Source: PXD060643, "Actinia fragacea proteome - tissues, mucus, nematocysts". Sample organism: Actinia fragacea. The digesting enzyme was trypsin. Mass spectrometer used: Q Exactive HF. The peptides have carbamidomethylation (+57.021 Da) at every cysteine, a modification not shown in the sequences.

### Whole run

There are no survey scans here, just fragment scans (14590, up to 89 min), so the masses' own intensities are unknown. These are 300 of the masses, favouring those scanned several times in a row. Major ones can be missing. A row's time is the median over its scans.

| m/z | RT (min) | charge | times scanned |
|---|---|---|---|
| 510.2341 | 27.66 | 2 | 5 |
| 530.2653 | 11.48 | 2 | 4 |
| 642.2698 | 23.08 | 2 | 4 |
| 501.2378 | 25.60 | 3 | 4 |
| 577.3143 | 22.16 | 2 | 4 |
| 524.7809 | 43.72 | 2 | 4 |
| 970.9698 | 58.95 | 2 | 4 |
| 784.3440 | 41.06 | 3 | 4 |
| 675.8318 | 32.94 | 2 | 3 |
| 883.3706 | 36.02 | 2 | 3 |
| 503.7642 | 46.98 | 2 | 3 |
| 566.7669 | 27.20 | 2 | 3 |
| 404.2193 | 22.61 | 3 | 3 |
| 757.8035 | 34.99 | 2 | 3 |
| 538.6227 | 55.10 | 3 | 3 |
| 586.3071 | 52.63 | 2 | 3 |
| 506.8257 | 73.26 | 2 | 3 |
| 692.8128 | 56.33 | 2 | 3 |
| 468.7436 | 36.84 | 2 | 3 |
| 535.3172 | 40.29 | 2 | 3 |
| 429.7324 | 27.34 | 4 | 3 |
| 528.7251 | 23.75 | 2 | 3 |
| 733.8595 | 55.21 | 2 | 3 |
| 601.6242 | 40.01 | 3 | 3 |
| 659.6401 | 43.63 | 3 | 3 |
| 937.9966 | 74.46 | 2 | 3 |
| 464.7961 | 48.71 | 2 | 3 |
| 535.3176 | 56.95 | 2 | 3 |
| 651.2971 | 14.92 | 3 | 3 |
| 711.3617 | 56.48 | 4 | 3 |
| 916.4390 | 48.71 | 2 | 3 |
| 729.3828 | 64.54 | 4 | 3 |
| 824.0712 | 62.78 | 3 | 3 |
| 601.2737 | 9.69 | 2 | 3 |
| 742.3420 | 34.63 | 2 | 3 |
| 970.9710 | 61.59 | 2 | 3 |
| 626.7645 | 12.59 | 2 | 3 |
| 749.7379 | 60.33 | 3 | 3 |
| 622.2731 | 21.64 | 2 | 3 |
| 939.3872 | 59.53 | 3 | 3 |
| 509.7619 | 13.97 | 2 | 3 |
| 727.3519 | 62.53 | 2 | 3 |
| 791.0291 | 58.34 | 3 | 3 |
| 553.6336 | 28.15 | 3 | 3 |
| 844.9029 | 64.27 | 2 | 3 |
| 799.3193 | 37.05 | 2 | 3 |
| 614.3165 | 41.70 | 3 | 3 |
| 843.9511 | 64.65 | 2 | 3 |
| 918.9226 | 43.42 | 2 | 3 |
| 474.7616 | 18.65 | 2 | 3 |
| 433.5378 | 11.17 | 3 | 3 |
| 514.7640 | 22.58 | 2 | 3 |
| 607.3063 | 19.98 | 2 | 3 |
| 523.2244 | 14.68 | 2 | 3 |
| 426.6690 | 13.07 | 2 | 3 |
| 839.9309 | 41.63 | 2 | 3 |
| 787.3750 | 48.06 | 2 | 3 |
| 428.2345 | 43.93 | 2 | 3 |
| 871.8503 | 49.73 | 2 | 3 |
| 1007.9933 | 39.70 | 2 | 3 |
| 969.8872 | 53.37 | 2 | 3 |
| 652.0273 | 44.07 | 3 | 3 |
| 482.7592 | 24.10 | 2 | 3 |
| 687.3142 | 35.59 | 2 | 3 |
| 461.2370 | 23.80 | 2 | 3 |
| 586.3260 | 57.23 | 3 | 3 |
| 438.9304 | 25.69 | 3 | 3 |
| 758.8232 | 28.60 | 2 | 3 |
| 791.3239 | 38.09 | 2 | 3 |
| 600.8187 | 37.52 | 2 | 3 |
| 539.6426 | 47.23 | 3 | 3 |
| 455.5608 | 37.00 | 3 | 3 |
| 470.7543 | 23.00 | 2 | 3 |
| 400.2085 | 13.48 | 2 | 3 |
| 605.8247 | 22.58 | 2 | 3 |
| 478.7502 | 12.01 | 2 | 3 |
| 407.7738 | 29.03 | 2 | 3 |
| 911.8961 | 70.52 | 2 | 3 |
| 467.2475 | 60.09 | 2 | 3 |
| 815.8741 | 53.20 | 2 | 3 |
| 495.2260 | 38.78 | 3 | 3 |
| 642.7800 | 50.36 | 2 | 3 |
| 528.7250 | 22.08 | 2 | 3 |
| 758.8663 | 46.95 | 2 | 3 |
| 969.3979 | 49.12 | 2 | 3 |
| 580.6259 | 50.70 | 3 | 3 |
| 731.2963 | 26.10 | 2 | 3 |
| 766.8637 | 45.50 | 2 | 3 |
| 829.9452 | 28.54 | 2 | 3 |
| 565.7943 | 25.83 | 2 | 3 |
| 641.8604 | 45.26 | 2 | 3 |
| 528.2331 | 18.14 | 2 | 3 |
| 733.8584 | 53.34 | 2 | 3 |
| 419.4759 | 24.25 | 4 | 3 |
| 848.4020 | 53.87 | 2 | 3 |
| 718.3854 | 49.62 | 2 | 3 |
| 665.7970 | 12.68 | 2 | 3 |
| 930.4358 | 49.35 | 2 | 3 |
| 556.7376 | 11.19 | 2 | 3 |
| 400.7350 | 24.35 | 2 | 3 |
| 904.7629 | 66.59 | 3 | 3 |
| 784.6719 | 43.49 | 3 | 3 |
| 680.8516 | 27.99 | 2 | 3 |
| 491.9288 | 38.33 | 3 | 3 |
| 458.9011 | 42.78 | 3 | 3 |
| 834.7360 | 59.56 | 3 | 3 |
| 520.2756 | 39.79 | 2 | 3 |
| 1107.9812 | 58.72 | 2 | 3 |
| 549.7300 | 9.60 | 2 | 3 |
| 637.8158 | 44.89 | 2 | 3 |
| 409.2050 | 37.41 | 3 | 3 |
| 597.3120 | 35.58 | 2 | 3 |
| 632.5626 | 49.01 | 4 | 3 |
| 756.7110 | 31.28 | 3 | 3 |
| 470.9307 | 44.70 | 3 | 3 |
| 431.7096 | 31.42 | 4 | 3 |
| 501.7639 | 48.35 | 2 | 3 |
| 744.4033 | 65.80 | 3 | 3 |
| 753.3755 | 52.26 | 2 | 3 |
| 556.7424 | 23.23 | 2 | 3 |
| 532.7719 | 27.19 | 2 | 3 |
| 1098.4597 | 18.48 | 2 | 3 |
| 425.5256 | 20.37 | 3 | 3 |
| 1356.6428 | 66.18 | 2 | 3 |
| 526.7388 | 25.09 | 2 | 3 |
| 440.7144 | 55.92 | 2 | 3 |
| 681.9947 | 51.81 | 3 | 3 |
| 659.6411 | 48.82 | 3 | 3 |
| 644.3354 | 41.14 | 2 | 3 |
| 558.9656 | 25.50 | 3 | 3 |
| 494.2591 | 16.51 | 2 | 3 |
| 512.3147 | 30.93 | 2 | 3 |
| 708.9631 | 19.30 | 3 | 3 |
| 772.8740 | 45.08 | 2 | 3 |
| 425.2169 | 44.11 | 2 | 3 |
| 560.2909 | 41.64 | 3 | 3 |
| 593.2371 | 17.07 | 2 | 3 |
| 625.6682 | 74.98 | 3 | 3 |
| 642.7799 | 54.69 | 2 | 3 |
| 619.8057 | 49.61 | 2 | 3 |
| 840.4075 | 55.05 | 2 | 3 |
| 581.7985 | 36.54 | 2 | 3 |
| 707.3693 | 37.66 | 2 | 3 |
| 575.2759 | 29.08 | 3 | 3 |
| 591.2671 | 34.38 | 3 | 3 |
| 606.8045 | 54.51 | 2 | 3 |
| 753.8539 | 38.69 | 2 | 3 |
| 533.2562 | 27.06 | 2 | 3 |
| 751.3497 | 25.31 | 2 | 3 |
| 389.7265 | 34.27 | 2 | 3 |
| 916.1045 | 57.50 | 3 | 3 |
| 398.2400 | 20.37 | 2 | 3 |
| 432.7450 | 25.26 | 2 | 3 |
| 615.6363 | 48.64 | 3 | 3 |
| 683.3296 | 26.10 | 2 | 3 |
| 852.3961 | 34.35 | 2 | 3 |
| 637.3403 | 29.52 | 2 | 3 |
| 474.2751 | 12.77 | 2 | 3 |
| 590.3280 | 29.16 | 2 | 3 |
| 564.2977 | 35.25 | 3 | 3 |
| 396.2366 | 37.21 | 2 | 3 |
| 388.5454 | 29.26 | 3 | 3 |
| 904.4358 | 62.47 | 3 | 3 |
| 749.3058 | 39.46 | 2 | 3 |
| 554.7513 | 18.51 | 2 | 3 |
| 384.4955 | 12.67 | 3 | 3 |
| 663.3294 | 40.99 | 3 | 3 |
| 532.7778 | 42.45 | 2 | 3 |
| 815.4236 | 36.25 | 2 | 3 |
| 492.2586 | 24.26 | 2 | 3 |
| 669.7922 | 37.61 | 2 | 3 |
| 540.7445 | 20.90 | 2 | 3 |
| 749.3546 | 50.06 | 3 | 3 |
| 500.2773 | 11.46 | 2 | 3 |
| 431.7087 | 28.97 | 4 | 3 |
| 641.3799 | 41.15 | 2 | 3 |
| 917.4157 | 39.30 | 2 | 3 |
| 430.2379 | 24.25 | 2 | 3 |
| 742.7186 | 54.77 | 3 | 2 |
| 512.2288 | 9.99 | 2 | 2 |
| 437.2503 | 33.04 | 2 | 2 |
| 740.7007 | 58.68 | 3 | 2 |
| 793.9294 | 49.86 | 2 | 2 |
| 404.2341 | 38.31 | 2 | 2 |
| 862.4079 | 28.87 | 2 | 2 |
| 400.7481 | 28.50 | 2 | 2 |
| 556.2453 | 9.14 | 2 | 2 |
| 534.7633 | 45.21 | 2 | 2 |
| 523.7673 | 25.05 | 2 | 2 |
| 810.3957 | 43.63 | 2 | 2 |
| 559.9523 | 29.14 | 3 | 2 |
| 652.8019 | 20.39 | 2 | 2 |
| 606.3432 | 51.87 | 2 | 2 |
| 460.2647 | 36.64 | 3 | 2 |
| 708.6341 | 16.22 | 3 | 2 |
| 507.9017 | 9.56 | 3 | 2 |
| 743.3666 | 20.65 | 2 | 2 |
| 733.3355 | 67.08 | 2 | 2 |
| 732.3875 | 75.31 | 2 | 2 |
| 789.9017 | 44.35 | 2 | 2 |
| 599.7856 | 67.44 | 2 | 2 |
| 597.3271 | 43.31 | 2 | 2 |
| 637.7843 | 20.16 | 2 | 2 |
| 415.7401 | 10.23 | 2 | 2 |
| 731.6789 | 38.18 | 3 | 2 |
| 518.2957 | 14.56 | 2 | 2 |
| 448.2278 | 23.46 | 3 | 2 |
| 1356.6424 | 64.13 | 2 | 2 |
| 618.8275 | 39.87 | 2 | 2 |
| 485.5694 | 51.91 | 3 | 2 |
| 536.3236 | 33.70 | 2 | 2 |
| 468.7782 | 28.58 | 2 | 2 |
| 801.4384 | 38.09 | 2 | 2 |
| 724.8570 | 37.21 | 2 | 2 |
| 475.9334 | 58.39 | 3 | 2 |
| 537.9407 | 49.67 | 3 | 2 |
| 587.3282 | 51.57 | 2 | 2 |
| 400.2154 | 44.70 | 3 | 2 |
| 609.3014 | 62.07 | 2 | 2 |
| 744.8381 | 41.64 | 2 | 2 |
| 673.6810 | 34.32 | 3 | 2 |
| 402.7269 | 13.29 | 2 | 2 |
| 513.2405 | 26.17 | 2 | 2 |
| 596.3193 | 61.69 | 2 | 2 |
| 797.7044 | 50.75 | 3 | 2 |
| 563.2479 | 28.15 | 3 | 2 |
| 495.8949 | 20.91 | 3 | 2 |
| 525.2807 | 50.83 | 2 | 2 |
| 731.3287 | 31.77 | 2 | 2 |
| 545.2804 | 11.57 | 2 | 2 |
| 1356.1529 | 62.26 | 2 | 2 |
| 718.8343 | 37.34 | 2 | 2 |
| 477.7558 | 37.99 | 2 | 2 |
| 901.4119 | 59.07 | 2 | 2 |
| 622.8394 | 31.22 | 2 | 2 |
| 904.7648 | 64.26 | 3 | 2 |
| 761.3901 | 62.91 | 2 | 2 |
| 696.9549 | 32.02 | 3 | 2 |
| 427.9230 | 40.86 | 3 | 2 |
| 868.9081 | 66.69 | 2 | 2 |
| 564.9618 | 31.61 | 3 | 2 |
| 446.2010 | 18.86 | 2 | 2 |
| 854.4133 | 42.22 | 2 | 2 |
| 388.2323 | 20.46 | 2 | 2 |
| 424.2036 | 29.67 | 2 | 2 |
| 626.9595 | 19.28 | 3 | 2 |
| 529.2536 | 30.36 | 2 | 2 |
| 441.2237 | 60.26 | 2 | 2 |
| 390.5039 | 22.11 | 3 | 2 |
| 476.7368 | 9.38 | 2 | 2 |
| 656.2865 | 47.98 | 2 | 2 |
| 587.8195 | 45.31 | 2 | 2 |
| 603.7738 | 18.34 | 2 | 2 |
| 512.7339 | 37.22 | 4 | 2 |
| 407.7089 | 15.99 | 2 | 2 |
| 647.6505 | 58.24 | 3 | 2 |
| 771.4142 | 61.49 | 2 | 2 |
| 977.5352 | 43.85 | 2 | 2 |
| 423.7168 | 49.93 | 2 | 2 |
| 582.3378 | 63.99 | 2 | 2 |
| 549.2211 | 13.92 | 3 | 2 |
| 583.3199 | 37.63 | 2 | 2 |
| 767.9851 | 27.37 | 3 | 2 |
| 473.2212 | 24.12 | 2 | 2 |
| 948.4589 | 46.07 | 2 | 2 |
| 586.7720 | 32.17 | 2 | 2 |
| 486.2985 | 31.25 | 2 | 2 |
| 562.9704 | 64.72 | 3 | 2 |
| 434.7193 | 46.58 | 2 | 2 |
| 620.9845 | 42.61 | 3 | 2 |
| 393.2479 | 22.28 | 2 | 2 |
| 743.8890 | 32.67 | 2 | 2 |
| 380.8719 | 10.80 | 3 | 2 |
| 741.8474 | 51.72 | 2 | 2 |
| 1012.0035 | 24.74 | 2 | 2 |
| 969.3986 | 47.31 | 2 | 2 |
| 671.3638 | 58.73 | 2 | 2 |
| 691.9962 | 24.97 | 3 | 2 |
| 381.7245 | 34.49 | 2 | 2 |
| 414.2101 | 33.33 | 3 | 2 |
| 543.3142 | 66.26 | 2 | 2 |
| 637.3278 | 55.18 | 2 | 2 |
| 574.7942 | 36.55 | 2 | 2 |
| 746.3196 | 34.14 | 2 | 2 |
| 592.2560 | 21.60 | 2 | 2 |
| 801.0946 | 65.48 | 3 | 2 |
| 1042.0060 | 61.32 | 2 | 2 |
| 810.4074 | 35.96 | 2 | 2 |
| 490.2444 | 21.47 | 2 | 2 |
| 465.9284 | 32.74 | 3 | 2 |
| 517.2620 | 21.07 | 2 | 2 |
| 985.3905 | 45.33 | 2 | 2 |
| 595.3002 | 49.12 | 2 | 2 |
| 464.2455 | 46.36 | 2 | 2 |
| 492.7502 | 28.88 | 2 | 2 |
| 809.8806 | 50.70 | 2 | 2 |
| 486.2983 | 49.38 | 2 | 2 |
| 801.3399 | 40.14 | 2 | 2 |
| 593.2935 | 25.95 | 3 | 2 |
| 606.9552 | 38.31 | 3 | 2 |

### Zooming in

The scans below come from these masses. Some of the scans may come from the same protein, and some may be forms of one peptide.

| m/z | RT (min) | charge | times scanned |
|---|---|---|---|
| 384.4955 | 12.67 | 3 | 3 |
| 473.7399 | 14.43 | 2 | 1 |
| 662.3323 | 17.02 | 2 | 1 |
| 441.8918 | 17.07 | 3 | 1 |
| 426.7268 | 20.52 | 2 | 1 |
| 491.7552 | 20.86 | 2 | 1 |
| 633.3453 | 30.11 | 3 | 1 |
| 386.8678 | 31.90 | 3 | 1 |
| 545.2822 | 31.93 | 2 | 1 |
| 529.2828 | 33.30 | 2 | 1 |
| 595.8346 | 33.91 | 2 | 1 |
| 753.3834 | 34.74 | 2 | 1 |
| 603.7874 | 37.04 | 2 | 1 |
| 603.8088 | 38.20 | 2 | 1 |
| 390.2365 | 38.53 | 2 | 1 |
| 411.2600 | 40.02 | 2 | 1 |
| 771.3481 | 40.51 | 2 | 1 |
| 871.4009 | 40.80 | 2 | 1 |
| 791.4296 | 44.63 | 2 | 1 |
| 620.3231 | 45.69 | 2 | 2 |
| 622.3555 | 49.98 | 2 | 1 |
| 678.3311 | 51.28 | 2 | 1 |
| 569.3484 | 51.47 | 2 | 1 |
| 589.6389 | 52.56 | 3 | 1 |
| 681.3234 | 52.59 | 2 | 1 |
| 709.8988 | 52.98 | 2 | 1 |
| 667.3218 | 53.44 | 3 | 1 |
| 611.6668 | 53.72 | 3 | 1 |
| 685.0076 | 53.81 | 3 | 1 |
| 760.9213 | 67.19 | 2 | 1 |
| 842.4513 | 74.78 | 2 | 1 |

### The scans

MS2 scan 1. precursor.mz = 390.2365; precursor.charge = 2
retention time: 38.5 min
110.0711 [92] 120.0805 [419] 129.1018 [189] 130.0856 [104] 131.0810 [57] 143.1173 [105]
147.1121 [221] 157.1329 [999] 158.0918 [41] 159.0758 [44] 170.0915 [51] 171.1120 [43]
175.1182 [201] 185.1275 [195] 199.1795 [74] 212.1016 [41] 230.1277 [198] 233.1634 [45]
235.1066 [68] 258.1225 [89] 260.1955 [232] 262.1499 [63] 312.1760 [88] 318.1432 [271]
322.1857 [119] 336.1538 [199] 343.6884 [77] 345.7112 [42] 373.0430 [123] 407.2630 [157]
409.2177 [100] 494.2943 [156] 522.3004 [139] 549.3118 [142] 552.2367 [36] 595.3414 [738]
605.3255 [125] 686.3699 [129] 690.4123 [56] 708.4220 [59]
What each peak is:
- Imm-F, 120.0805
- y1-H2O, 129.1018
- y1-NH3, 130.0856
- y1, 147.1121
- a2, 157.1329
- b2, 185.1275
- int(SF), 235.1066
- y2, 260.1955
- int(TSF-H2O), 318.1432
- int(TSF), 336.1538
- y6-H2O++, 345.7112
- y3, 407.2630
- y4, 494.2943
- y5, 595.3414
- y6-H2O, 690.4123
- y6, 708.4220
Proposed sequence: ALTSFLK, probability 0.99

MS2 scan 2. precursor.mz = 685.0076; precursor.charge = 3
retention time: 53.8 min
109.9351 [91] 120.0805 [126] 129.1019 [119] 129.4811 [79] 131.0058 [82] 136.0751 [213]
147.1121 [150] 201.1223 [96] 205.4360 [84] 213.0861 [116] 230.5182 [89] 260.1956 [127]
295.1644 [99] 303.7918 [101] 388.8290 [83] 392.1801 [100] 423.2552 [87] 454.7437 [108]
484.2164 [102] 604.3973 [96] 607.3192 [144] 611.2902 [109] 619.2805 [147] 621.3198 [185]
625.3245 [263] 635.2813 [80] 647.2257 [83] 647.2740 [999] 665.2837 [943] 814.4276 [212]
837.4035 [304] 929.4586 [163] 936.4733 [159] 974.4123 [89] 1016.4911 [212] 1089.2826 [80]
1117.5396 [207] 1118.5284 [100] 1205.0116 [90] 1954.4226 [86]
What each peak is:
- y1-H2O, 129.1019
- Imm-Y, 136.0751
- y1, 147.1121
- b2, 201.1223
- y2, 260.1956
- int(YDI), 392.1801
- y3, 423.2552
- b6-H2O, 607.3192
- b12-H2O++, 611.2902
- b6, 625.3245
- y6, 814.4276
- b8, 837.4035
- y7, 929.4586
- b9, 936.4733
- y8, 1016.4911
- y9, 1117.5396
Proposed sequence: VTSHSLPDVTSDYDIYLK, probability 0.99

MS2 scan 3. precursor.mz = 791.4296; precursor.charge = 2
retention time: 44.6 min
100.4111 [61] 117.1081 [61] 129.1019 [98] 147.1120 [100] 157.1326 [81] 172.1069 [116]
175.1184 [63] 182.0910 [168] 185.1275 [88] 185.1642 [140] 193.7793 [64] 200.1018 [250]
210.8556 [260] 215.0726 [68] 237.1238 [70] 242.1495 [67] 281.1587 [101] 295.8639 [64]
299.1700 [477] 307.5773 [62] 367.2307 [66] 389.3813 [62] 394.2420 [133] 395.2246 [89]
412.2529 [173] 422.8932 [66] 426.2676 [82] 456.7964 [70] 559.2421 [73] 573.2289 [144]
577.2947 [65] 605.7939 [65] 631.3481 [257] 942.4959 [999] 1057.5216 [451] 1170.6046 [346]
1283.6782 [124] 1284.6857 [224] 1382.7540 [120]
What each peak is:
- a2, 172.1069
- y1, 175.1184
- b2-H2O, 182.0910
- b2, 200.1018
- b3-H2O, 281.1587
- b3, 299.1700
- b4-H2O, 394.2420
- b4-NH3, 395.2246
- b4, 412.2529
- y10-NH3++, 577.2947
- y5, 631.3481
- y8, 942.4959
- y9, 1057.5216
- y10, 1170.6046
- y11, 1283.6782
- y12, 1382.7540
Proposed sequence: QAVIIDPVDTQVQR, probability 0.90

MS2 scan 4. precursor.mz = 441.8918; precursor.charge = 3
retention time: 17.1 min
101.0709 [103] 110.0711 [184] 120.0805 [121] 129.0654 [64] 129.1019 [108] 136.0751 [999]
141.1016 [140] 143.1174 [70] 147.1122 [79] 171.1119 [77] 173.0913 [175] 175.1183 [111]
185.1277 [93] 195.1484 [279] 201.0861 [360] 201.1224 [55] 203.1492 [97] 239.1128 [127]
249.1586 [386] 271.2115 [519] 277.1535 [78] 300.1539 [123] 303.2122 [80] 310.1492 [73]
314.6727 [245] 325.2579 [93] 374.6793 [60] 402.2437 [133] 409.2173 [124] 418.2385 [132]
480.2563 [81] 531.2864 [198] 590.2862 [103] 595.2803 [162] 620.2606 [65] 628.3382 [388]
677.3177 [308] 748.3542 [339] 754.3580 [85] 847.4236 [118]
What each peak is:
- y1-H2O, 129.1019
- Imm-Y, 136.0751
- y1, 147.1122
- a2, 249.1586
- b2, 277.1535
- int(AEV), 300.1539
- y2, 303.2122
- y7++, 374.6793
- y3, 418.2385
- y5, 590.2862
- y6, 677.3177
- y7, 748.3542
- y8, 847.4236
Proposed sequence: YLAEVASGDDRK, probability 0.99

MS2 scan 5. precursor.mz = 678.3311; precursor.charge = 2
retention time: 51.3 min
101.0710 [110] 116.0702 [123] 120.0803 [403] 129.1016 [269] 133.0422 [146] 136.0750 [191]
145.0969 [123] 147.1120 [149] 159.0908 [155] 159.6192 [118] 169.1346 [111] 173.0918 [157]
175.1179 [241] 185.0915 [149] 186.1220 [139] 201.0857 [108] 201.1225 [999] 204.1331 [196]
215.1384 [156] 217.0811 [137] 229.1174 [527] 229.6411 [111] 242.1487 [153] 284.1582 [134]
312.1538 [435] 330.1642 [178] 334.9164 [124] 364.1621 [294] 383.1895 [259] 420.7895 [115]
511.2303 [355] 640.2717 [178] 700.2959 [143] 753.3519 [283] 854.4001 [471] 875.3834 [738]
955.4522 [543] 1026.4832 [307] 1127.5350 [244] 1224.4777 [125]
What each peak is:
- Imm-F, 120.0803
- y1-H2O, 129.1016
- Imm-C(cam), 133.0422
- int(TA-CO), 145.0969
- y1, 147.1120
- int(TA), 173.0918
- y2-H2O, 186.1220
- a2, 201.1225
- y2, 204.1331
- int(LT), 215.1384
- b2, 229.1174
- b3-H2O, 312.1538
- b3, 330.1642
- y3, 364.1621
- b4-H2O, 383.1895
- y4, 511.2303
- y5, 640.2717
- y6, 753.3519
- y7, 854.4001
- y8, 955.4522
- y9, 1026.4832
- y10, 1127.5350
Proposed sequence: DLTATTLEFCGK, probability 0.99

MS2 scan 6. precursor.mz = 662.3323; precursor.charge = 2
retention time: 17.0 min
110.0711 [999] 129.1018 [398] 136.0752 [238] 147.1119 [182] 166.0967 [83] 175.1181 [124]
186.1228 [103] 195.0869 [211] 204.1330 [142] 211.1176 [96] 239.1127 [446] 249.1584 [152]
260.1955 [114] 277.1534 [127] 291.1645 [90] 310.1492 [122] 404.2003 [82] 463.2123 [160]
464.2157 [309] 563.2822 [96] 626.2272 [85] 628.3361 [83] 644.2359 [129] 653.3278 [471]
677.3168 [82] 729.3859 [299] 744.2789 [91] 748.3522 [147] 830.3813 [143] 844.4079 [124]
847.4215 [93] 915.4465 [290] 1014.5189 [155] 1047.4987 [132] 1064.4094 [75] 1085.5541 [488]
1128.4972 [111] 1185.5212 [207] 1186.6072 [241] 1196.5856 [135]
Same neutral mass as scan 4, in a different charge state and at about the same time. Recurring here: that scan's b2, y1, y6, y7 and y8.
What each peak is:
- y1-H2O, 129.1018
- Imm-Y, 136.0752
- y1, 147.1119
- a2, 249.1584
- b2, 277.1534
- parent-H2O++, 653.3278
- y6, 677.3168
- y7, 748.3522
- y8, 847.4215
- y10, 1047.4987
Proposed sequence: YLAEVASGDDRK, probability 0.90

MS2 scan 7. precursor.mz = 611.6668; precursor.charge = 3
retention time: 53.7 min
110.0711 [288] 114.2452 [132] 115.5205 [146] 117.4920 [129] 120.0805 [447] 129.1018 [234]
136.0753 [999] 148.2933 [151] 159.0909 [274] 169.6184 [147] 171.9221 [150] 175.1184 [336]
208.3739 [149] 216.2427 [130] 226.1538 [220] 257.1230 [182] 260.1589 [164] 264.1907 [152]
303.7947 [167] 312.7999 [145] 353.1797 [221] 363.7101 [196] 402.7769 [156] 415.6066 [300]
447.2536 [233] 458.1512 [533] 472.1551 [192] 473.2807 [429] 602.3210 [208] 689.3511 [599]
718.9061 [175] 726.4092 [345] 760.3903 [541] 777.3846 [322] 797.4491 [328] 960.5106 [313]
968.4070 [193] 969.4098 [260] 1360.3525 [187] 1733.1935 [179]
What each peak is:
- Imm-Y, 136.0753
- y1, 175.1184
- b7++, 363.7101
- y4, 473.2807
- y5, 602.3210
- y6, 689.3511
- b7, 726.4092
- y7, 760.3903
- b8, 797.4491
- b9, 960.5106
Proposed sequence: KADVLQAAYLASEVAQR, probability 0.99

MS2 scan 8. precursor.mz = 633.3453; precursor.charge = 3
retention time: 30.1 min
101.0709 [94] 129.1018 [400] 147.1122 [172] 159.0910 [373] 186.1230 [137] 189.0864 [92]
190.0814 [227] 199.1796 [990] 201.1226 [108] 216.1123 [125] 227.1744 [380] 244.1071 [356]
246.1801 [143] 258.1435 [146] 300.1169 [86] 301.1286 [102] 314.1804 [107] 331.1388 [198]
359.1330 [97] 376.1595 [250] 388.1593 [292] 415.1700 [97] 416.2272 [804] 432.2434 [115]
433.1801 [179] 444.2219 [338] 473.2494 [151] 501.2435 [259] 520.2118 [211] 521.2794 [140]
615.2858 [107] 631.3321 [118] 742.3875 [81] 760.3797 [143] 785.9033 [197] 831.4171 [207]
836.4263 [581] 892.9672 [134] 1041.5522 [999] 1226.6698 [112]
What each peak is:
- Imm-Q, 101.0709
- y1-H2O, 129.1018
- y1, 147.1122
- int(GK), 186.1230
- int(TS), 189.0864
- a2, 199.1796
- b2, 227.1744
- y2, 246.1801
- int(QGK), 314.1804
- y4, 432.2434
- y10++, 521.2794
- y6, 631.3321
- y14++, 742.3875
- y7, 760.3797
- y15++, 785.9033
- y8, 831.4171
- y16++, 836.4263
- y17++, 892.9672
- y10, 1041.5522
- y12, 1226.6698
Proposed sequence: LLTSEQGKPLAEAQGEVK, probability 0.99

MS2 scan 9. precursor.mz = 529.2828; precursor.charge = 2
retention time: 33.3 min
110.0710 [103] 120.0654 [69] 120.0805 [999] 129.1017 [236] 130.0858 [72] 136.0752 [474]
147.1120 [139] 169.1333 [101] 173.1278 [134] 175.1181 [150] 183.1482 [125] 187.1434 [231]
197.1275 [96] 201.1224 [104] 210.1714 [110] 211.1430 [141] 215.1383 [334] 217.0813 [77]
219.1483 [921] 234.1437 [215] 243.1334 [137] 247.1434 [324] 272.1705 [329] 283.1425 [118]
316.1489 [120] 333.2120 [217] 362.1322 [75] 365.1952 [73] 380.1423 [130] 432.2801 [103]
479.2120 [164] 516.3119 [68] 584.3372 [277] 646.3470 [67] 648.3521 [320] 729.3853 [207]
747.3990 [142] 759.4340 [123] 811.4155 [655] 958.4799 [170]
What each peak is:
- Imm-F, 120.0805
- y1-H2O, 129.1017
- y1-NH3, 130.0858
- Imm-Y, 136.0752
- y1, 147.1120
- int(SE), 217.0813
- a2, 219.1483
- y2, 234.1437
- b2, 247.1434
- int(SEV), 316.1489
- y3, 333.2120
- int(YSE-H2O), 362.1322
- int(YSE), 380.1423
- y4, 432.2801
- int(YSEV), 479.2120
- y6, 648.3521
- y7, 811.4155
- y8, 958.4799
Proposed sequence: VFYSEVVSK, probability 0.99

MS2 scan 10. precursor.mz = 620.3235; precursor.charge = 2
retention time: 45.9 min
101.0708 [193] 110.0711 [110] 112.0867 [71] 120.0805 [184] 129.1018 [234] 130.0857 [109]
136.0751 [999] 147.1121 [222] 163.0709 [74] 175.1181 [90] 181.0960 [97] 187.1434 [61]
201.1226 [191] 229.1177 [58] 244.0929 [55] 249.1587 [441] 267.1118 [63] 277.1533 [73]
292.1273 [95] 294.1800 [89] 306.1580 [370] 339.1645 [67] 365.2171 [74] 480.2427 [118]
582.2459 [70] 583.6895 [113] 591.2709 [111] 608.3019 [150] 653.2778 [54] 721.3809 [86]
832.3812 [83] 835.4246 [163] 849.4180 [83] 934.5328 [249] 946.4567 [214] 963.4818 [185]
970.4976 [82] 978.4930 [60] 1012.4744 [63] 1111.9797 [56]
What each peak is:
- Imm-Q, 101.0708
- Imm-F, 120.0805
- y1-H2O, 129.1018
- y1-NH3, 130.0857
- Imm-Y, 136.0751
- y1, 147.1121
- int(QD), 244.0929
- a2, 249.1587
- b2, 277.1533
- int(YQ), 292.1273
- y2, 294.1800
- y3, 365.2171
- y4, 480.2427
- y5-NH3, 591.2709
- y5, 608.3019
- y6, 721.3809
- y7, 835.4246
- b8, 946.4567
- y8, 963.4818
Proposed sequence: LYQNLQDAFK, probability 0.99

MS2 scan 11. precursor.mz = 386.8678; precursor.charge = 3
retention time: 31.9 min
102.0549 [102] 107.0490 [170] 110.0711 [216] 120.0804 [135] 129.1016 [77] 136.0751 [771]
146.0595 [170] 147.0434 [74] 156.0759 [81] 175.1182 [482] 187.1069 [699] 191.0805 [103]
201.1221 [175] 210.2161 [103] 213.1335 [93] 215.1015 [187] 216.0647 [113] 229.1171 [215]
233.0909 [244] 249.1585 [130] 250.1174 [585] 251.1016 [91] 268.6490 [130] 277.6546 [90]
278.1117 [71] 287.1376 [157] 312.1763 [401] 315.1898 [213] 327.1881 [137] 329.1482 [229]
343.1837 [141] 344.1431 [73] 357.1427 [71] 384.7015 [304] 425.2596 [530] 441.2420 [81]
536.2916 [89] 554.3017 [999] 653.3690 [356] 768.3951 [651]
What each peak is: nothing assigned
Proposed sequence: unidentified

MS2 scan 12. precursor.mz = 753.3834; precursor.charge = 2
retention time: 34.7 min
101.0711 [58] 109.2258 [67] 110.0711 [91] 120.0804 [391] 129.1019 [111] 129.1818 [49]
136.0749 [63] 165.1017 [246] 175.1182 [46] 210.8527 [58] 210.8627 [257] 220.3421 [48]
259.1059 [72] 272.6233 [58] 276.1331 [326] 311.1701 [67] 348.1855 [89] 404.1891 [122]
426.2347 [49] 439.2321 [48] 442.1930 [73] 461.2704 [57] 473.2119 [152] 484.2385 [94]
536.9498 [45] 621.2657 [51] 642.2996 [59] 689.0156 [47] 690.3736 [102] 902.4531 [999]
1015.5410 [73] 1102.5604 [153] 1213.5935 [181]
What each peak is:
- Imm-Q, 101.0711
- Imm-F, 120.0804
- y1-H2O, 129.1019
- b2-NH3, 259.1059
- b2, 276.1331
- y4, 348.1855
- b3, 404.1891
- int(QSIP), 426.2347
- int(PDTQ), 442.1930
- y5, 461.2704
- b4-H2O, 473.2119
- y7, 690.3736
- y9, 902.4531
- y10, 1015.5410
- y11, 1102.5604
- y12-NH3, 1213.5935
Proposed sequence: FQQSIPDTQLSGGK, probability 0.99

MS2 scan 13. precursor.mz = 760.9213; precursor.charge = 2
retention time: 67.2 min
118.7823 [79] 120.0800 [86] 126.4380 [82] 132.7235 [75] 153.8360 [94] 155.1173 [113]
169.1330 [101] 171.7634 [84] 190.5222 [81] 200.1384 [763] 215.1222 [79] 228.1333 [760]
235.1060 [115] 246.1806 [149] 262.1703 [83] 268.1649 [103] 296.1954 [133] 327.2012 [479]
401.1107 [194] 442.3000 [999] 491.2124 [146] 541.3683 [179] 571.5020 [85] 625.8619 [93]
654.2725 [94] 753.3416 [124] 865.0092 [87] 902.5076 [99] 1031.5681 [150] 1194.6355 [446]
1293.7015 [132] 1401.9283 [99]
What each peak is:
- Imm-F, 120.0800
- a2, 200.1384
- b2, 228.1333
- y2, 246.1806
- int(VVP), 296.1954
- b3, 327.2012
- y4, 442.3000
- int(DEFV), 491.2124
- y5, 541.3683
- y9, 1031.5681
- y10, 1194.6355
- y11, 1293.7015
Proposed sequence: NLVYDEFVVPVVK, probability 0.99

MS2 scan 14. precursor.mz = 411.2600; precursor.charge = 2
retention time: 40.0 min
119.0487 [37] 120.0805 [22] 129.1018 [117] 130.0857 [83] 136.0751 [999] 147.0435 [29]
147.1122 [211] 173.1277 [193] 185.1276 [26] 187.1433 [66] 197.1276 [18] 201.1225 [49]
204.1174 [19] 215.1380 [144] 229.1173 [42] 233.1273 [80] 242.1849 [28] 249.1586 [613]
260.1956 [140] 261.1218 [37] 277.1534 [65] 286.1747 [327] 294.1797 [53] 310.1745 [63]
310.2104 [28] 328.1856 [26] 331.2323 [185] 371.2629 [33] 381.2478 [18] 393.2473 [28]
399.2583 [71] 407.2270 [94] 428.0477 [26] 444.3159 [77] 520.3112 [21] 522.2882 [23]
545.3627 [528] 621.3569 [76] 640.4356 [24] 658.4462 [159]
What each peak is:
- y1-H2O, 129.1018
- y1-NH3, 130.0857
- Imm-Y, 136.0751
- y1, 147.1122
- int(LA), 185.1276
- int(IT-CO), 187.1433
- int(IT-H2O), 197.1276
- int(IT), 215.1380
- y2-H2O, 242.1849
- a2, 249.1586
- y2, 260.1956
- b2, 277.1534
- int(TLA), 286.1747
- y3, 331.2323
- int(ITLA), 399.2583
- y4, 444.3159
- y5, 545.3627
- y6-H2O, 640.4356
- y6, 658.4462
Proposed sequence: YITLALK, probability 0.99

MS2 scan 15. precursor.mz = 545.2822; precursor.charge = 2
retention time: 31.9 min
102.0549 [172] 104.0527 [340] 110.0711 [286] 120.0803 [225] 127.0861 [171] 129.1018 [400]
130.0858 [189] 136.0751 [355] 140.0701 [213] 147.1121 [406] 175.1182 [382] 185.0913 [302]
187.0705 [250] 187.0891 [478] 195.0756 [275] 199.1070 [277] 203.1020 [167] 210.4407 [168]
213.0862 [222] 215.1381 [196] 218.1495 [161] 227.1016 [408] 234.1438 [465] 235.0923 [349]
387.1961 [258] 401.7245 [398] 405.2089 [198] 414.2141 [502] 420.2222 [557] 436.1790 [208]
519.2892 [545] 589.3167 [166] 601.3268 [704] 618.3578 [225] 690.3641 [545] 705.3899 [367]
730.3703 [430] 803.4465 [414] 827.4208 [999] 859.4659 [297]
What each peak is:
- a1, 102.0549
- y1-H2O, 129.1018
- y1-NH3, 130.0858
- y1, 147.1121
- a2, 203.1020
- b2-H2O, 213.0862
- y2, 234.1438
- y7++, 401.7245
- y3, 420.2222
- y4, 519.2892
- y5-NH3, 601.3268
- y5, 618.3578
- y6, 705.3899
- y8, 859.4659
Proposed sequence: ETGPSVVWSK, probability 0.99

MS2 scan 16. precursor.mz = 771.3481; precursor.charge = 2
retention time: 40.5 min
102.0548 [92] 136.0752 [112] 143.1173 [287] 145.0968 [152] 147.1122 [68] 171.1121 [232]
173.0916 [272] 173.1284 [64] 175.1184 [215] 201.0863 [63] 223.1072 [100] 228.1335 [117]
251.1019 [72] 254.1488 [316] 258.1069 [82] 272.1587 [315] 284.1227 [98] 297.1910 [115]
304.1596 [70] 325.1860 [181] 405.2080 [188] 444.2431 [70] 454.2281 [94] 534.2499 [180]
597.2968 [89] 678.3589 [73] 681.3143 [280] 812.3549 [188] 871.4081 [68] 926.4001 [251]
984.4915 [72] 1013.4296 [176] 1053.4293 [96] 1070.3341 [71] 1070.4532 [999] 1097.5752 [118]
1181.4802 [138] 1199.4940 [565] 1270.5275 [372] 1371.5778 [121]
What each peak is:
- Imm-E, 102.0548
- a2, 143.1173
- int(TA-CO), 145.0968
- b2, 171.1121
- int(TA), 173.0916
- y1, 175.1184
- int(AE), 201.0863
- b3-H2O, 254.1488
- int(AEG), 258.1069
- b3, 272.1587
- y2, 304.1596
- b4-H2O, 325.1860
- y3, 405.2080
- b5-H2O, 454.2281
- y4, 534.2499
- y5, 681.3143
- y6, 812.3549
- y7, 926.4001
- y8, 1013.4296
- y9-NH3, 1053.4293
- y9, 1070.4532
- y10-H2O, 1181.4802
- y10, 1199.4940
- y11, 1270.5275
- y12, 1371.5778
Proposed sequence: GLTAEGSNMFETER, probability 0.99

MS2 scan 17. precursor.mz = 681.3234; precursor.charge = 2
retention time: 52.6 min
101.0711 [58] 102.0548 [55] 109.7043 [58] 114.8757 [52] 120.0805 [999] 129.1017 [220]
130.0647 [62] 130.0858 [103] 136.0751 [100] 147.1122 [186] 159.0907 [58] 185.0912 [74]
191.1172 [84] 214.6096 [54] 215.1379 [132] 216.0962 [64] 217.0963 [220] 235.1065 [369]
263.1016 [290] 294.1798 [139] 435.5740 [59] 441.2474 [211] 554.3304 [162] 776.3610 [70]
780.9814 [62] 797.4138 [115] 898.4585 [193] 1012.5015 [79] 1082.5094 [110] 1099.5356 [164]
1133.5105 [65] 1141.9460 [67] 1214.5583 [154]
What each peak is:
- Imm-E, 102.0548
- Imm-F, 120.0805
- y1-H2O, 129.1017
- y1-NH3, 130.0858
- y1, 147.1122
- int(NT), 216.0962
- a2, 235.1065
- b2, 263.1016
- y2, 294.1798
- y3, 441.2474
- y4, 554.3304
- y6, 797.4138
- y7, 898.4585
- y8, 1012.5015
- y9-NH3, 1082.5094
- y9, 1099.5356
- y10, 1214.5583
Proposed sequence: FDSNTNELFFK, probability 0.99

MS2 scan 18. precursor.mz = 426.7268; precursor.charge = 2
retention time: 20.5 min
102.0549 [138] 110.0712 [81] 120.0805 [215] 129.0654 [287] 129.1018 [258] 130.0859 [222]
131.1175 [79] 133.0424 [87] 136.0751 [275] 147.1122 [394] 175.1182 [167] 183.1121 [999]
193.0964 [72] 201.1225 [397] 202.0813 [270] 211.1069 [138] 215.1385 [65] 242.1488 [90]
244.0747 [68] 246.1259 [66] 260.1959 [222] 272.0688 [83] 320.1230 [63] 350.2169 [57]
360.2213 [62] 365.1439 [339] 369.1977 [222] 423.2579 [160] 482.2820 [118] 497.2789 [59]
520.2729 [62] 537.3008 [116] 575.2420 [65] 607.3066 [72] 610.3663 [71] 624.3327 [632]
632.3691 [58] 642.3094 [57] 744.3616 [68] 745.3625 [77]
What each peak is:
- a1, 102.0549
- y1-H2O, 129.1018
- y1-NH3, 130.0859
- Imm-Y, 136.0751
- y1, 147.1122
- a2, 201.1225
- int(SN), 202.0813
- b2-H2O, 211.1069
- y2, 260.1959
- int(SNY), 365.1439
- y3, 423.2579
- y4-NH3, 520.2729
- y4, 537.3008
- b5-H2O, 575.2420
- y5-NH3, 607.3066
- y5, 624.3327
Proposed sequence: EVSNYLK, probability 0.99

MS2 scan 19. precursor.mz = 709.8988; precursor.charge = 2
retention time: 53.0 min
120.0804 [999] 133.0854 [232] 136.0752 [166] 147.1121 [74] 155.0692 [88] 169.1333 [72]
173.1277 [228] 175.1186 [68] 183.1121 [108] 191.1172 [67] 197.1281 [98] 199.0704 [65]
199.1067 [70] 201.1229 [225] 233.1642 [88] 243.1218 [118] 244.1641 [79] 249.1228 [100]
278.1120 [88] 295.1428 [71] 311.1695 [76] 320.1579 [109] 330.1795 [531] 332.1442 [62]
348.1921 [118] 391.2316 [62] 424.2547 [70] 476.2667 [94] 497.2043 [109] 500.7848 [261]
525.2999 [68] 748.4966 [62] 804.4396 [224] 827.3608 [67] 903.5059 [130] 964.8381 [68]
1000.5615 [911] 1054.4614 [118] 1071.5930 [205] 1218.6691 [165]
What each peak is:
- Imm-F, 120.0804
- y1, 147.1121
- int(PV-CO), 169.1333
- a2, 173.1277
- b2-H2O, 183.1121
- int(PV), 197.1281
- b2, 201.1229
- int(TF), 249.1228
- int(PVN), 311.1695
- int(TFA), 320.1579
- b3-H2O, 330.1795
- int(TTE), 332.1442
- b3, 348.1921
- int(PVNL), 424.2547
- y4, 476.2667
- y9++, 500.7848
- int(PVNLT), 525.2999
- y7, 804.4396
- y8, 903.5059
- y9, 1000.5615
- y10, 1071.5930
- y11, 1218.6691
Proposed sequence: VTFAPVNLTTEVK, probability 0.99

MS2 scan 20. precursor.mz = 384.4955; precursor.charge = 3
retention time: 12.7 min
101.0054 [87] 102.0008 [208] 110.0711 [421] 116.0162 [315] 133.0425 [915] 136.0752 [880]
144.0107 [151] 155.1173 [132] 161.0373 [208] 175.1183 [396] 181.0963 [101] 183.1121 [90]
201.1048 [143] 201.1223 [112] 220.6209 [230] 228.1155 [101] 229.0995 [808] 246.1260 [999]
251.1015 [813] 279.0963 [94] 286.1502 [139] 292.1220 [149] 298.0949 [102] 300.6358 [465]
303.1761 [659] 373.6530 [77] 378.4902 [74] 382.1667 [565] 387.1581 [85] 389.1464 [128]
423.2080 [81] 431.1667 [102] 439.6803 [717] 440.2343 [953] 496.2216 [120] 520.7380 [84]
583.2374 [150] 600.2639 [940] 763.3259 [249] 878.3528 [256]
What each peak is: nothing assigned
Proposed sequence: no peptide assigned

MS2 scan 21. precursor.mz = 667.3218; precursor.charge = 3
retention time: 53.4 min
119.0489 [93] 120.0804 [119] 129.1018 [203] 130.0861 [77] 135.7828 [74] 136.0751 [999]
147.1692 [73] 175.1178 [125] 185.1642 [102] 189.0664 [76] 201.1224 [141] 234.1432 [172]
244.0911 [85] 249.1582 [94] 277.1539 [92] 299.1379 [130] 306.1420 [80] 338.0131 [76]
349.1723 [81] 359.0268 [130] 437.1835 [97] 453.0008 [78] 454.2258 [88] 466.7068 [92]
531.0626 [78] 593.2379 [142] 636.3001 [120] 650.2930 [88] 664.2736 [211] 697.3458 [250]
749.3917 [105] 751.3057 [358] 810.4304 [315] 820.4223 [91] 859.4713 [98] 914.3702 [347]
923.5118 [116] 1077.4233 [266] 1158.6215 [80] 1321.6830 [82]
What each peak is:
- y1-H2O, 129.1018
- y1-NH3, 130.0861
- Imm-Y, 136.0751
- a2, 201.1224
- y2, 234.1432
- int(EN), 244.0911
- int(LY-CO), 249.1582
- int(LY), 277.1539
- y3, 349.1723
- int(PENL), 454.2258
- y5, 593.2379
- y6, 664.2736
- b6, 697.3458
- y7, 751.3057
- b7, 810.4304
- y8, 914.3702
- b8, 923.5118
- y9, 1077.4233
Proposed sequence: DLKPENLLYYSADEDSK, probability 0.99

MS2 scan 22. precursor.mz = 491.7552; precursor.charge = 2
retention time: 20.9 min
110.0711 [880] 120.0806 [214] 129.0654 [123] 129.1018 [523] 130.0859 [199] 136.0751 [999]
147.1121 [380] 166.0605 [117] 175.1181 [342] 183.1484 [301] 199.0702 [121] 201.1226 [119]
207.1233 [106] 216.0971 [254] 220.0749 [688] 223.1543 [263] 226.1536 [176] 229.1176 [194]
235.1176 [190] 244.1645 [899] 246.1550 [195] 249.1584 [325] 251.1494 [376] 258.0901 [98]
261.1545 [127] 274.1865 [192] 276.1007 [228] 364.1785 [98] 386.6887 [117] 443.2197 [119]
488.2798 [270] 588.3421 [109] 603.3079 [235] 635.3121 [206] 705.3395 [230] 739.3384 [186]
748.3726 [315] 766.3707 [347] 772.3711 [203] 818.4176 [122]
What each peak is:
- Imm-H, 110.0711
- y1-H2O, 129.1018
- y1-NH3, 130.0859
- y1, 147.1121
- a2, 223.1543
- y2-H2O, 226.1536
- y2, 244.1645
- b2, 251.1494
- b3-H2O, 364.1785
- b6, 739.3384
Proposed sequence: HLMEIDPK, probability 0.90

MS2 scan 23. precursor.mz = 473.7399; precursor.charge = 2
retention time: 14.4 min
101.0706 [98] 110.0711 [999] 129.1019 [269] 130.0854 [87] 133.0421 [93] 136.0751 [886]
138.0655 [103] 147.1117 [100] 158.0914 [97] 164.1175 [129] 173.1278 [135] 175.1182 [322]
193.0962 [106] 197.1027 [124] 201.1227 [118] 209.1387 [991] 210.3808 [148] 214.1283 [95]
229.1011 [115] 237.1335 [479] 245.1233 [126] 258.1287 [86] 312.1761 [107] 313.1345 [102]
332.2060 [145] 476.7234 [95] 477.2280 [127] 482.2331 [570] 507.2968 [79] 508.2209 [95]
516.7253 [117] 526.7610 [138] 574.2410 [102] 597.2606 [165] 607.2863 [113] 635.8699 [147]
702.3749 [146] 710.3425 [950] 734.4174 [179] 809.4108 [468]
What each peak is:
- Imm-H, 110.0711
- Imm-Y, 136.0751
- y1-NH3, 158.0914
- y1, 175.1182
- a2, 209.1387
- b2, 237.1335
- y2-NH3, 245.1233
- b3-H2O, 332.2060
- y4, 482.2331
- y5, 597.2606
- y6, 710.3425
- y7, 809.4108
Proposed sequence: HVLDGYSR, probability 0.99

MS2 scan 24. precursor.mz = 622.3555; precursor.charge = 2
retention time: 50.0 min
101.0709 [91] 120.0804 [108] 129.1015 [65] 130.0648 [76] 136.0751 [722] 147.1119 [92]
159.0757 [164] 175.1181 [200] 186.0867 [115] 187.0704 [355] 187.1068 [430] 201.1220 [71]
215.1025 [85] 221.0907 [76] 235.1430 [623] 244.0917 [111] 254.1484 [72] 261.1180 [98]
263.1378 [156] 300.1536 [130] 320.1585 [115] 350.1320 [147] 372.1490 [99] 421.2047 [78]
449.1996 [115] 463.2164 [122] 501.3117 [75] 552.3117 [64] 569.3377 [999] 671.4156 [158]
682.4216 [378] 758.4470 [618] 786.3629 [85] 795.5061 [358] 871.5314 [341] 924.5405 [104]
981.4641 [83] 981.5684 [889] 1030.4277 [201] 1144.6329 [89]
What each peak is:
- Imm-Y, 136.0751
- int(GE-CO), 159.0757
- y1, 175.1181
- int(GE), 187.0704
- int(YG), 221.0907
- a2, 235.1430
- b2, 263.1378
- int(GEI), 300.1536
- b3, 320.1585
- int(YGE), 350.1320
- a4, 421.2047
- b4, 449.1996
- int(YGEI), 463.2164
- y5-NH3, 552.3117
- y5, 569.3377
- y6, 682.4216
- y7, 795.5061
- y8, 924.5405
- y9, 981.5684
- y10, 1144.6329
Proposed sequence: VYGEIIPSPIR, probability 0.99

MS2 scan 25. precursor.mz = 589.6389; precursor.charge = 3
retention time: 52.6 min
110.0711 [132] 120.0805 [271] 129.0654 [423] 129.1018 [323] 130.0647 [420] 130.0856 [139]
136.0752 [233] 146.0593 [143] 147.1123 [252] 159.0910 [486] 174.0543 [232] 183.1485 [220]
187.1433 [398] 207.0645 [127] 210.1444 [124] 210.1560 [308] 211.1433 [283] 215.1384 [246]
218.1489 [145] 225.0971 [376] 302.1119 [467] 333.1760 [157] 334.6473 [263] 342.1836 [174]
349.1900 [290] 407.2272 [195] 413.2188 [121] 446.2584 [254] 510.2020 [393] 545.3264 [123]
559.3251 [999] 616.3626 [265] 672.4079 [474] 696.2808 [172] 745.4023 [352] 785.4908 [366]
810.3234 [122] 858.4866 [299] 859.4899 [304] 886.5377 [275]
What each peak is:
- Imm-H, 110.0711
- y1-H2O, 129.1018
- y1-NH3, 130.0856
- y1, 147.1123
- Imm-W, 159.0910
- int(LP-CO), 183.1485
- int(TI-CO), 187.1433
- int(LP), 211.1433
- int(TI), 215.1384
- y2, 218.1489
- b2, 225.0971
- int(PLM), 342.1836
- y3, 349.1900
- int(PLMA), 413.2188
- b5, 510.2020
- y5, 559.3251
- y6, 672.4079
- b6, 696.2808
- y7, 785.4908
- b7, 810.3234
- y8, 886.5377
Proposed sequence: SHGNNWNATILPLMAK, probability 0.99

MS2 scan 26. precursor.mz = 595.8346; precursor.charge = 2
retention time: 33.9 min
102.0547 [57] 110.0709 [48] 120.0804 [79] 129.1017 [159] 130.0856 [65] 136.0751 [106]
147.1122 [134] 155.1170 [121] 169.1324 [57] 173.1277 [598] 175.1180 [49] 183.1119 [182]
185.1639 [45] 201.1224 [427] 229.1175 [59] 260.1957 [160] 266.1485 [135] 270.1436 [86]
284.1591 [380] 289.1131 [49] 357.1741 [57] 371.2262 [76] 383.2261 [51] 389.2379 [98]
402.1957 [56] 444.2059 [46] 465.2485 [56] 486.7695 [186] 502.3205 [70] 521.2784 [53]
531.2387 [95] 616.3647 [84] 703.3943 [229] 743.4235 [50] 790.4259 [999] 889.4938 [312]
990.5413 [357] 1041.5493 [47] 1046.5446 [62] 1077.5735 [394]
What each peak is: nothing assigned
Proposed sequence: not identified

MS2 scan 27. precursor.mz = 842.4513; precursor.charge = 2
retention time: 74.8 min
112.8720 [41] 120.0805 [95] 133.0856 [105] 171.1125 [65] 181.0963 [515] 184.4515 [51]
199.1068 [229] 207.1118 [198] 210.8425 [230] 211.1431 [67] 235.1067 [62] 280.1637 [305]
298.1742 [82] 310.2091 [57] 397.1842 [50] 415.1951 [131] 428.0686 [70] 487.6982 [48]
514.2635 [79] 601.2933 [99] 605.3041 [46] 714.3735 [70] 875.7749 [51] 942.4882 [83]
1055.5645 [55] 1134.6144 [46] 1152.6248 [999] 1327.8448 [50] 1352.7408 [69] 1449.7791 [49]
What each peak is:
- Imm-F, 120.0805
- int(LG), 171.1125
- int(PT-H2O), 181.0963
- int(PT), 199.1068
- a2, 207.1118
- int(PL), 211.1431
- b2, 235.1067
- int(PTV-H2O), 280.1637
- int(PTV), 298.1742
- int(VPL), 310.2091
- b4-H2O, 415.1951
- b5-H2O, 514.2635
- y5, 601.2933
- y6, 714.3735
- y8, 942.4882
- y9, 1055.5645
- y10-H2O, 1134.6144
- y10, 1152.6248
- y12, 1352.7408
- y13, 1449.7791
Proposed sequence: SFPTVPLVELGSFYK, probability 0.99

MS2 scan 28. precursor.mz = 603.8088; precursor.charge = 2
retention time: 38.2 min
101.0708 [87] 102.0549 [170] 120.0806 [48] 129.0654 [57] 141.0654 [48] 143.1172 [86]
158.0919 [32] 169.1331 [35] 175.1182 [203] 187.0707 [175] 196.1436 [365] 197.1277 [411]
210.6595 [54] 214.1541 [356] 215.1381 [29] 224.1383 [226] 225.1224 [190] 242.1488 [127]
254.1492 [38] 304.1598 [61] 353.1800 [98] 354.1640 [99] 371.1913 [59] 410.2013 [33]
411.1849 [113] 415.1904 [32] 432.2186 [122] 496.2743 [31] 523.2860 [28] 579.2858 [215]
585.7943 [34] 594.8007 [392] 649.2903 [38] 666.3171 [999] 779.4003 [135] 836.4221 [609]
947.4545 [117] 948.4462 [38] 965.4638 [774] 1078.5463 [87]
What each peak is:
- a1, 101.0708
- Imm-E, 102.0549
- Imm-F, 120.0806
- y1-NH3, 158.0919
- y1, 175.1182
- int(EG), 187.0707
- a2, 214.1541
- b2-H2O, 224.1383
- b2-NH3, 225.1224
- b2, 242.1488
- y2, 304.1598
- b3-H2O, 353.1800
- b3-NH3, 354.1640
- b3, 371.1913
- b4-H2O, 410.2013
- b4-NH3, 411.1849
- y3-NH3, 415.1904
- y3, 432.2186
- b5-H2O, 523.2860
- y4, 579.2858
- parent-H2O++, 594.8007
- y5-NH3, 649.2903
- y5, 666.3171
- y6, 779.4003
- y7, 836.4221
- y8-H2O, 947.4545
- y8-NH3, 948.4462
- y8, 965.4638
- y9, 1078.5463
Proposed sequence: QLEGISFQER, probability 0.99

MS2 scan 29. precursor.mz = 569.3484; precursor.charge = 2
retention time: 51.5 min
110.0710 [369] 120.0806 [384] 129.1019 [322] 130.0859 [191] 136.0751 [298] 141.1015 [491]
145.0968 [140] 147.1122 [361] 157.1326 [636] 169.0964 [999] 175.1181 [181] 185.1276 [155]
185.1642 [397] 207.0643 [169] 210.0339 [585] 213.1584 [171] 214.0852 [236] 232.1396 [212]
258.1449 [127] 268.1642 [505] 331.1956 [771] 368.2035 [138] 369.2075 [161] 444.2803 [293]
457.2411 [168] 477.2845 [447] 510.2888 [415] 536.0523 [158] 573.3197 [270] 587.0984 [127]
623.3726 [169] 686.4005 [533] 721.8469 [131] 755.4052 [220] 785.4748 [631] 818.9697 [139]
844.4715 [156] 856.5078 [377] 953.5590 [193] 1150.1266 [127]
What each peak is:
- y1-H2O, 129.1019
- y1-NH3, 130.0859
- y1, 147.1122
- a2, 157.1326
- b2, 185.1276
- int(PAV), 268.1642
- y3, 331.1956
- y4, 444.2803
- y9++, 477.2845
- int(PAVLE), 510.2888
- y5, 573.3197
- int(PAVLEI), 623.3726
- y6, 686.4005
- y7, 785.4748
- y8, 856.5078
- y9, 953.5590
Proposed sequence: AIPAVLEIPSK, probability 0.99

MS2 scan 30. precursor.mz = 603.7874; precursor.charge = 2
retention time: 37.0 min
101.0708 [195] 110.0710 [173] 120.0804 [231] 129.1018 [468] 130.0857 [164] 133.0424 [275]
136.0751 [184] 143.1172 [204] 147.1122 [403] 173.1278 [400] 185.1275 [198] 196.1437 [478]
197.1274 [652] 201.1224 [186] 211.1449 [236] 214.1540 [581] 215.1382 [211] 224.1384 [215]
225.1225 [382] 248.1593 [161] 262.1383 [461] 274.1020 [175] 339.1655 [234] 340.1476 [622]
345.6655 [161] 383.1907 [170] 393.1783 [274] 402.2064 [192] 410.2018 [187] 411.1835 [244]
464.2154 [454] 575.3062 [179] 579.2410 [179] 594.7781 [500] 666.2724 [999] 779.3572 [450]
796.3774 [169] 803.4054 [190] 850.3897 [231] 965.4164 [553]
What each peak is:
- a1, 101.0708
- y1-H2O, 129.1018
- y1-NH3, 130.0857
- y1, 147.1122
- int(IS-CO), 173.1278
- int(AI), 185.1275
- int(IS), 201.1224
- a2, 214.1540
- b2-H2O, 224.1384
- b2-NH3, 225.1225
- y2, 262.1383
- int(SDA), 274.1020
- b3-H2O, 339.1655
- b3-NH3, 340.1476
- y3, 393.1783
- b4-H2O, 410.2018
- b4-NH3, 411.1835
- y4, 464.2154
- y5, 579.2410
- parent-H2O++, 594.7781
- y6, 666.2724
- y7, 779.3572
- b8-H2O, 796.3774
- y8, 850.3897
- y9, 965.4164
Proposed sequence: QLDAISDAMDK, probability 0.99

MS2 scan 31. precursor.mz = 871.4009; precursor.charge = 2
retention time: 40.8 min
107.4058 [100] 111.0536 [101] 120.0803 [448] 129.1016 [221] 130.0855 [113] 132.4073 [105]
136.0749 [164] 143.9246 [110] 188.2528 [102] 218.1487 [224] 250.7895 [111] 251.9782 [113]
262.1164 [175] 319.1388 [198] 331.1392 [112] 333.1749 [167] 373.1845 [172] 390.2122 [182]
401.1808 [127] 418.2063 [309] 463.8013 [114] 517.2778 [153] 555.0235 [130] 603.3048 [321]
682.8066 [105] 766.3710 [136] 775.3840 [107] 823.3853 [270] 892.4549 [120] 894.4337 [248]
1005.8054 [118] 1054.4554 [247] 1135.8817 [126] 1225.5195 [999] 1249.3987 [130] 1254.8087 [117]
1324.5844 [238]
What each peak is:
- Imm-F, 120.0803
- a2, 129.1016
- y1-NH3, 130.0855
- Imm-Y, 136.0749
- y2, 218.1487
- int(FN), 262.1164
- int(GFN), 319.1388
- y3, 333.1749
- a4, 390.2122
- b4-NH3, 401.1808
- b4, 418.2063
- b5, 517.2778
- y6, 603.3048
- y7, 766.3710
- y8, 823.3853
- y9, 894.4337
- y10, 1054.4554
- y12, 1225.5195
- y13, 1324.5844
Proposed sequence: VGFNVGNCAGYGNVDAK, probability 0.99

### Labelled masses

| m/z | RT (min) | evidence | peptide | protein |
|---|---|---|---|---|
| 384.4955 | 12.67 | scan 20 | unknown | - |
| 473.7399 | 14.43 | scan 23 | HVLDGYSR | V-type proton ATPase subunit F-like (A0A6P8IA46) |
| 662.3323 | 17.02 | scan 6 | YLAEVASGDDRK | 14-3-3-like protein 2 (A0A6P8H7Y1) |
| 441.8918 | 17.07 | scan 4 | YLAEVASGDDRK | 14-3-3-like protein 2 (A0A6P8H7Y1) |
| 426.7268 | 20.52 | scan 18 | EVSNYLK | Elongation factor 1-alpha (A0A6P8HMH9) |
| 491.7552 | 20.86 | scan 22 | HLMEIDPK | Calcium/calmodulin-dependent protein kinase type 1D-like (A0A6P8I3K7) |
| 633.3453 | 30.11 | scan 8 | LLTSEQGKPLAEAQGEVK | Succinate-semialdehyde dehydrogenase (A0A6P8IHX6) |
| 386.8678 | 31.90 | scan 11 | unknown | - |
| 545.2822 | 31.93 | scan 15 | ETGPSVVWSK | UTP--glucose-1-phosphate uridylyltransferase (A0A6P8HQL2) |
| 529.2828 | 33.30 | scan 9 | VFYSEVVSK | Proliferation-associated protein 2G4-like (A0A6P8HDR9) |
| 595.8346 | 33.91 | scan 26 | unknown | - |
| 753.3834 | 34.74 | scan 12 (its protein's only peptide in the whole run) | FQQSIPDTQLSGGK | WD repeat-containing protein 54-like (A0A6P8IP70) (rests on one peptide) |
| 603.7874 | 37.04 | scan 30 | QLDAISDAMDK | a variant or close relative of Uncharacterized protein LOC116300823 (A0A6P8IFX5) |
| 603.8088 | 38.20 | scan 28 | QLEGISFQER | Protein D2-like (A0A6P8HEJ6) |
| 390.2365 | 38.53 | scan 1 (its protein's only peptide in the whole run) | ALTSFLK | Carbonic anhydrase (A0A6P8HPC0) (rests on one peptide) |
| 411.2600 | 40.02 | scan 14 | YITLALK | Protein D2-like (A0A6P8HEJ6) |
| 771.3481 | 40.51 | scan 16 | GLTAEGSNMFETER | Protein D2-like (A0A6P8HEJ6) |
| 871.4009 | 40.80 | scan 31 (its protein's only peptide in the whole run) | VGFNVGNCAGYGNVDAK | Collagen alpha-1(XXI) chain-like (A0A6P8J3Y5) (rests on one peptide) |
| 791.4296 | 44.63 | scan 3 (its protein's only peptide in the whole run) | QAVIIDPVDTQVQR | Persulfide dioxygenase ETHE1, mitochondrial (A0A6P8H1C3) (rests on one peptide) |
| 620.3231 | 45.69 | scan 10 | LYQNLQDAFK | Uncharacterized protein LOC116300823 (A0A6P8IFX5) |
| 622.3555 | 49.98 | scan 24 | VYGEIIPSPIR | Succinate-semialdehyde dehydrogenase (A0A6P8IHX6) |
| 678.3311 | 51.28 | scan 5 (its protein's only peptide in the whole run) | DLTATTLEFCGK | Steroid hormone receptor ERR2-like (A0A6P8I7Y4) (rests on one peptide) |
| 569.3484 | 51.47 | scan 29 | AIPAVLEIPSK | V-type proton ATPase subunit F-like (A0A6P8IA46) |
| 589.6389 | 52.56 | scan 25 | SHGNNWNATILPLMAK | Uncharacterized protein LOC116300823 (A0A6P8IFX5) |
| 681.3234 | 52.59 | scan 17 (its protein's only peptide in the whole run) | FDSNTNELFFK | Uncharacterized protein LOC116299842 (A0A6P8I8N3) (rests on one peptide) |
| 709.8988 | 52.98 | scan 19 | VTFAPVNLTTEVK | Elongation factor 1-alpha (A0A6P8HMH9) |
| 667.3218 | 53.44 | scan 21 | DLKPENLLYYSADEDSK | Calcium/calmodulin-dependent protein kinase type 1D-like (A0A6P8I3K7) |
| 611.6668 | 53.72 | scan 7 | KADVLQAAYLASEVAQR | Proliferation-associated protein 2G4-like (A0A6P8HDR9) |
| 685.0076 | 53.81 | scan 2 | VTSHSLPDVTSDYDIYLK | Apolipophorins-like (A0A6P8H676) |
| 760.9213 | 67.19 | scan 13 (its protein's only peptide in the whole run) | NLVYDEFVVPVVK | Uncharacterized protein LOC116298550 (A0A6P8I4U7) (rests on one peptide) |
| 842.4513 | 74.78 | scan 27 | SFPTVPLVELGSFYK | UTP--glucose-1-phosphate uridylyltransferase (A0A6P8HQL2) |

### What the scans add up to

- Scans 7 and 9: 2 peptides of Proliferation-associated protein 2G4-like (LOC116288113, A0A6P8HDR9, Actinia tenebrosa). These scans cover residues 180-196 and 304-312 of its 430 residues.
- Scans 8 and 24: 2 peptides of Succinate-semialdehyde dehydrogenase (LOC116301406, A0A6P8IHX6, Actinia tenebrosa). These scans cover residues 101-118 and 134-144 of its 497 residues.
- Scans 10, 25 and 30: 3 peptides of Uncharacterized protein LOC116300823 (LOC116300823, A0A6P8IFX5, Actinia tenebrosa) or of its close relatives.
- Scans 14, 16 and 28: 3 peptides of Protein D2-like (LOC116291164, A0A6P8HEJ6, Actinia tenebrosa). These scans cover residues 143-149, 153-162 and 175-188 of its 189 residues.
- Scans 15 and 27: 2 peptides of UTP--glucose-1-phosphate uridylyltransferase (LOC116294383, A0A6P8HQL2, Actinia tenebrosa). These scans cover residues 57-66 and 407-421 of its 492 residues.
- Scans 18 and 19: 2 peptides of Elongation factor 1-alpha (LOC116294151, A0A6P8HMH9, Actinia tenebrosa). These scans cover residues 181-187 and 287-299 of its 471 residues.
- Scans 21 and 22: 2 peptides of Calcium/calmodulin-dependent protein kinase type 1D-like (LOC116298737, A0A6P8I3K7, Actinia tenebrosa). These scans cover residues 165-181 and 278-285 of its 361 residues.
- Scans 23 and 29: 2 peptides of V-type proton ATPase subunit F-like (LOC116299513, A0A6P8IA46, Actinia tenebrosa). These scans cover residues 117-135 of its 160 residues.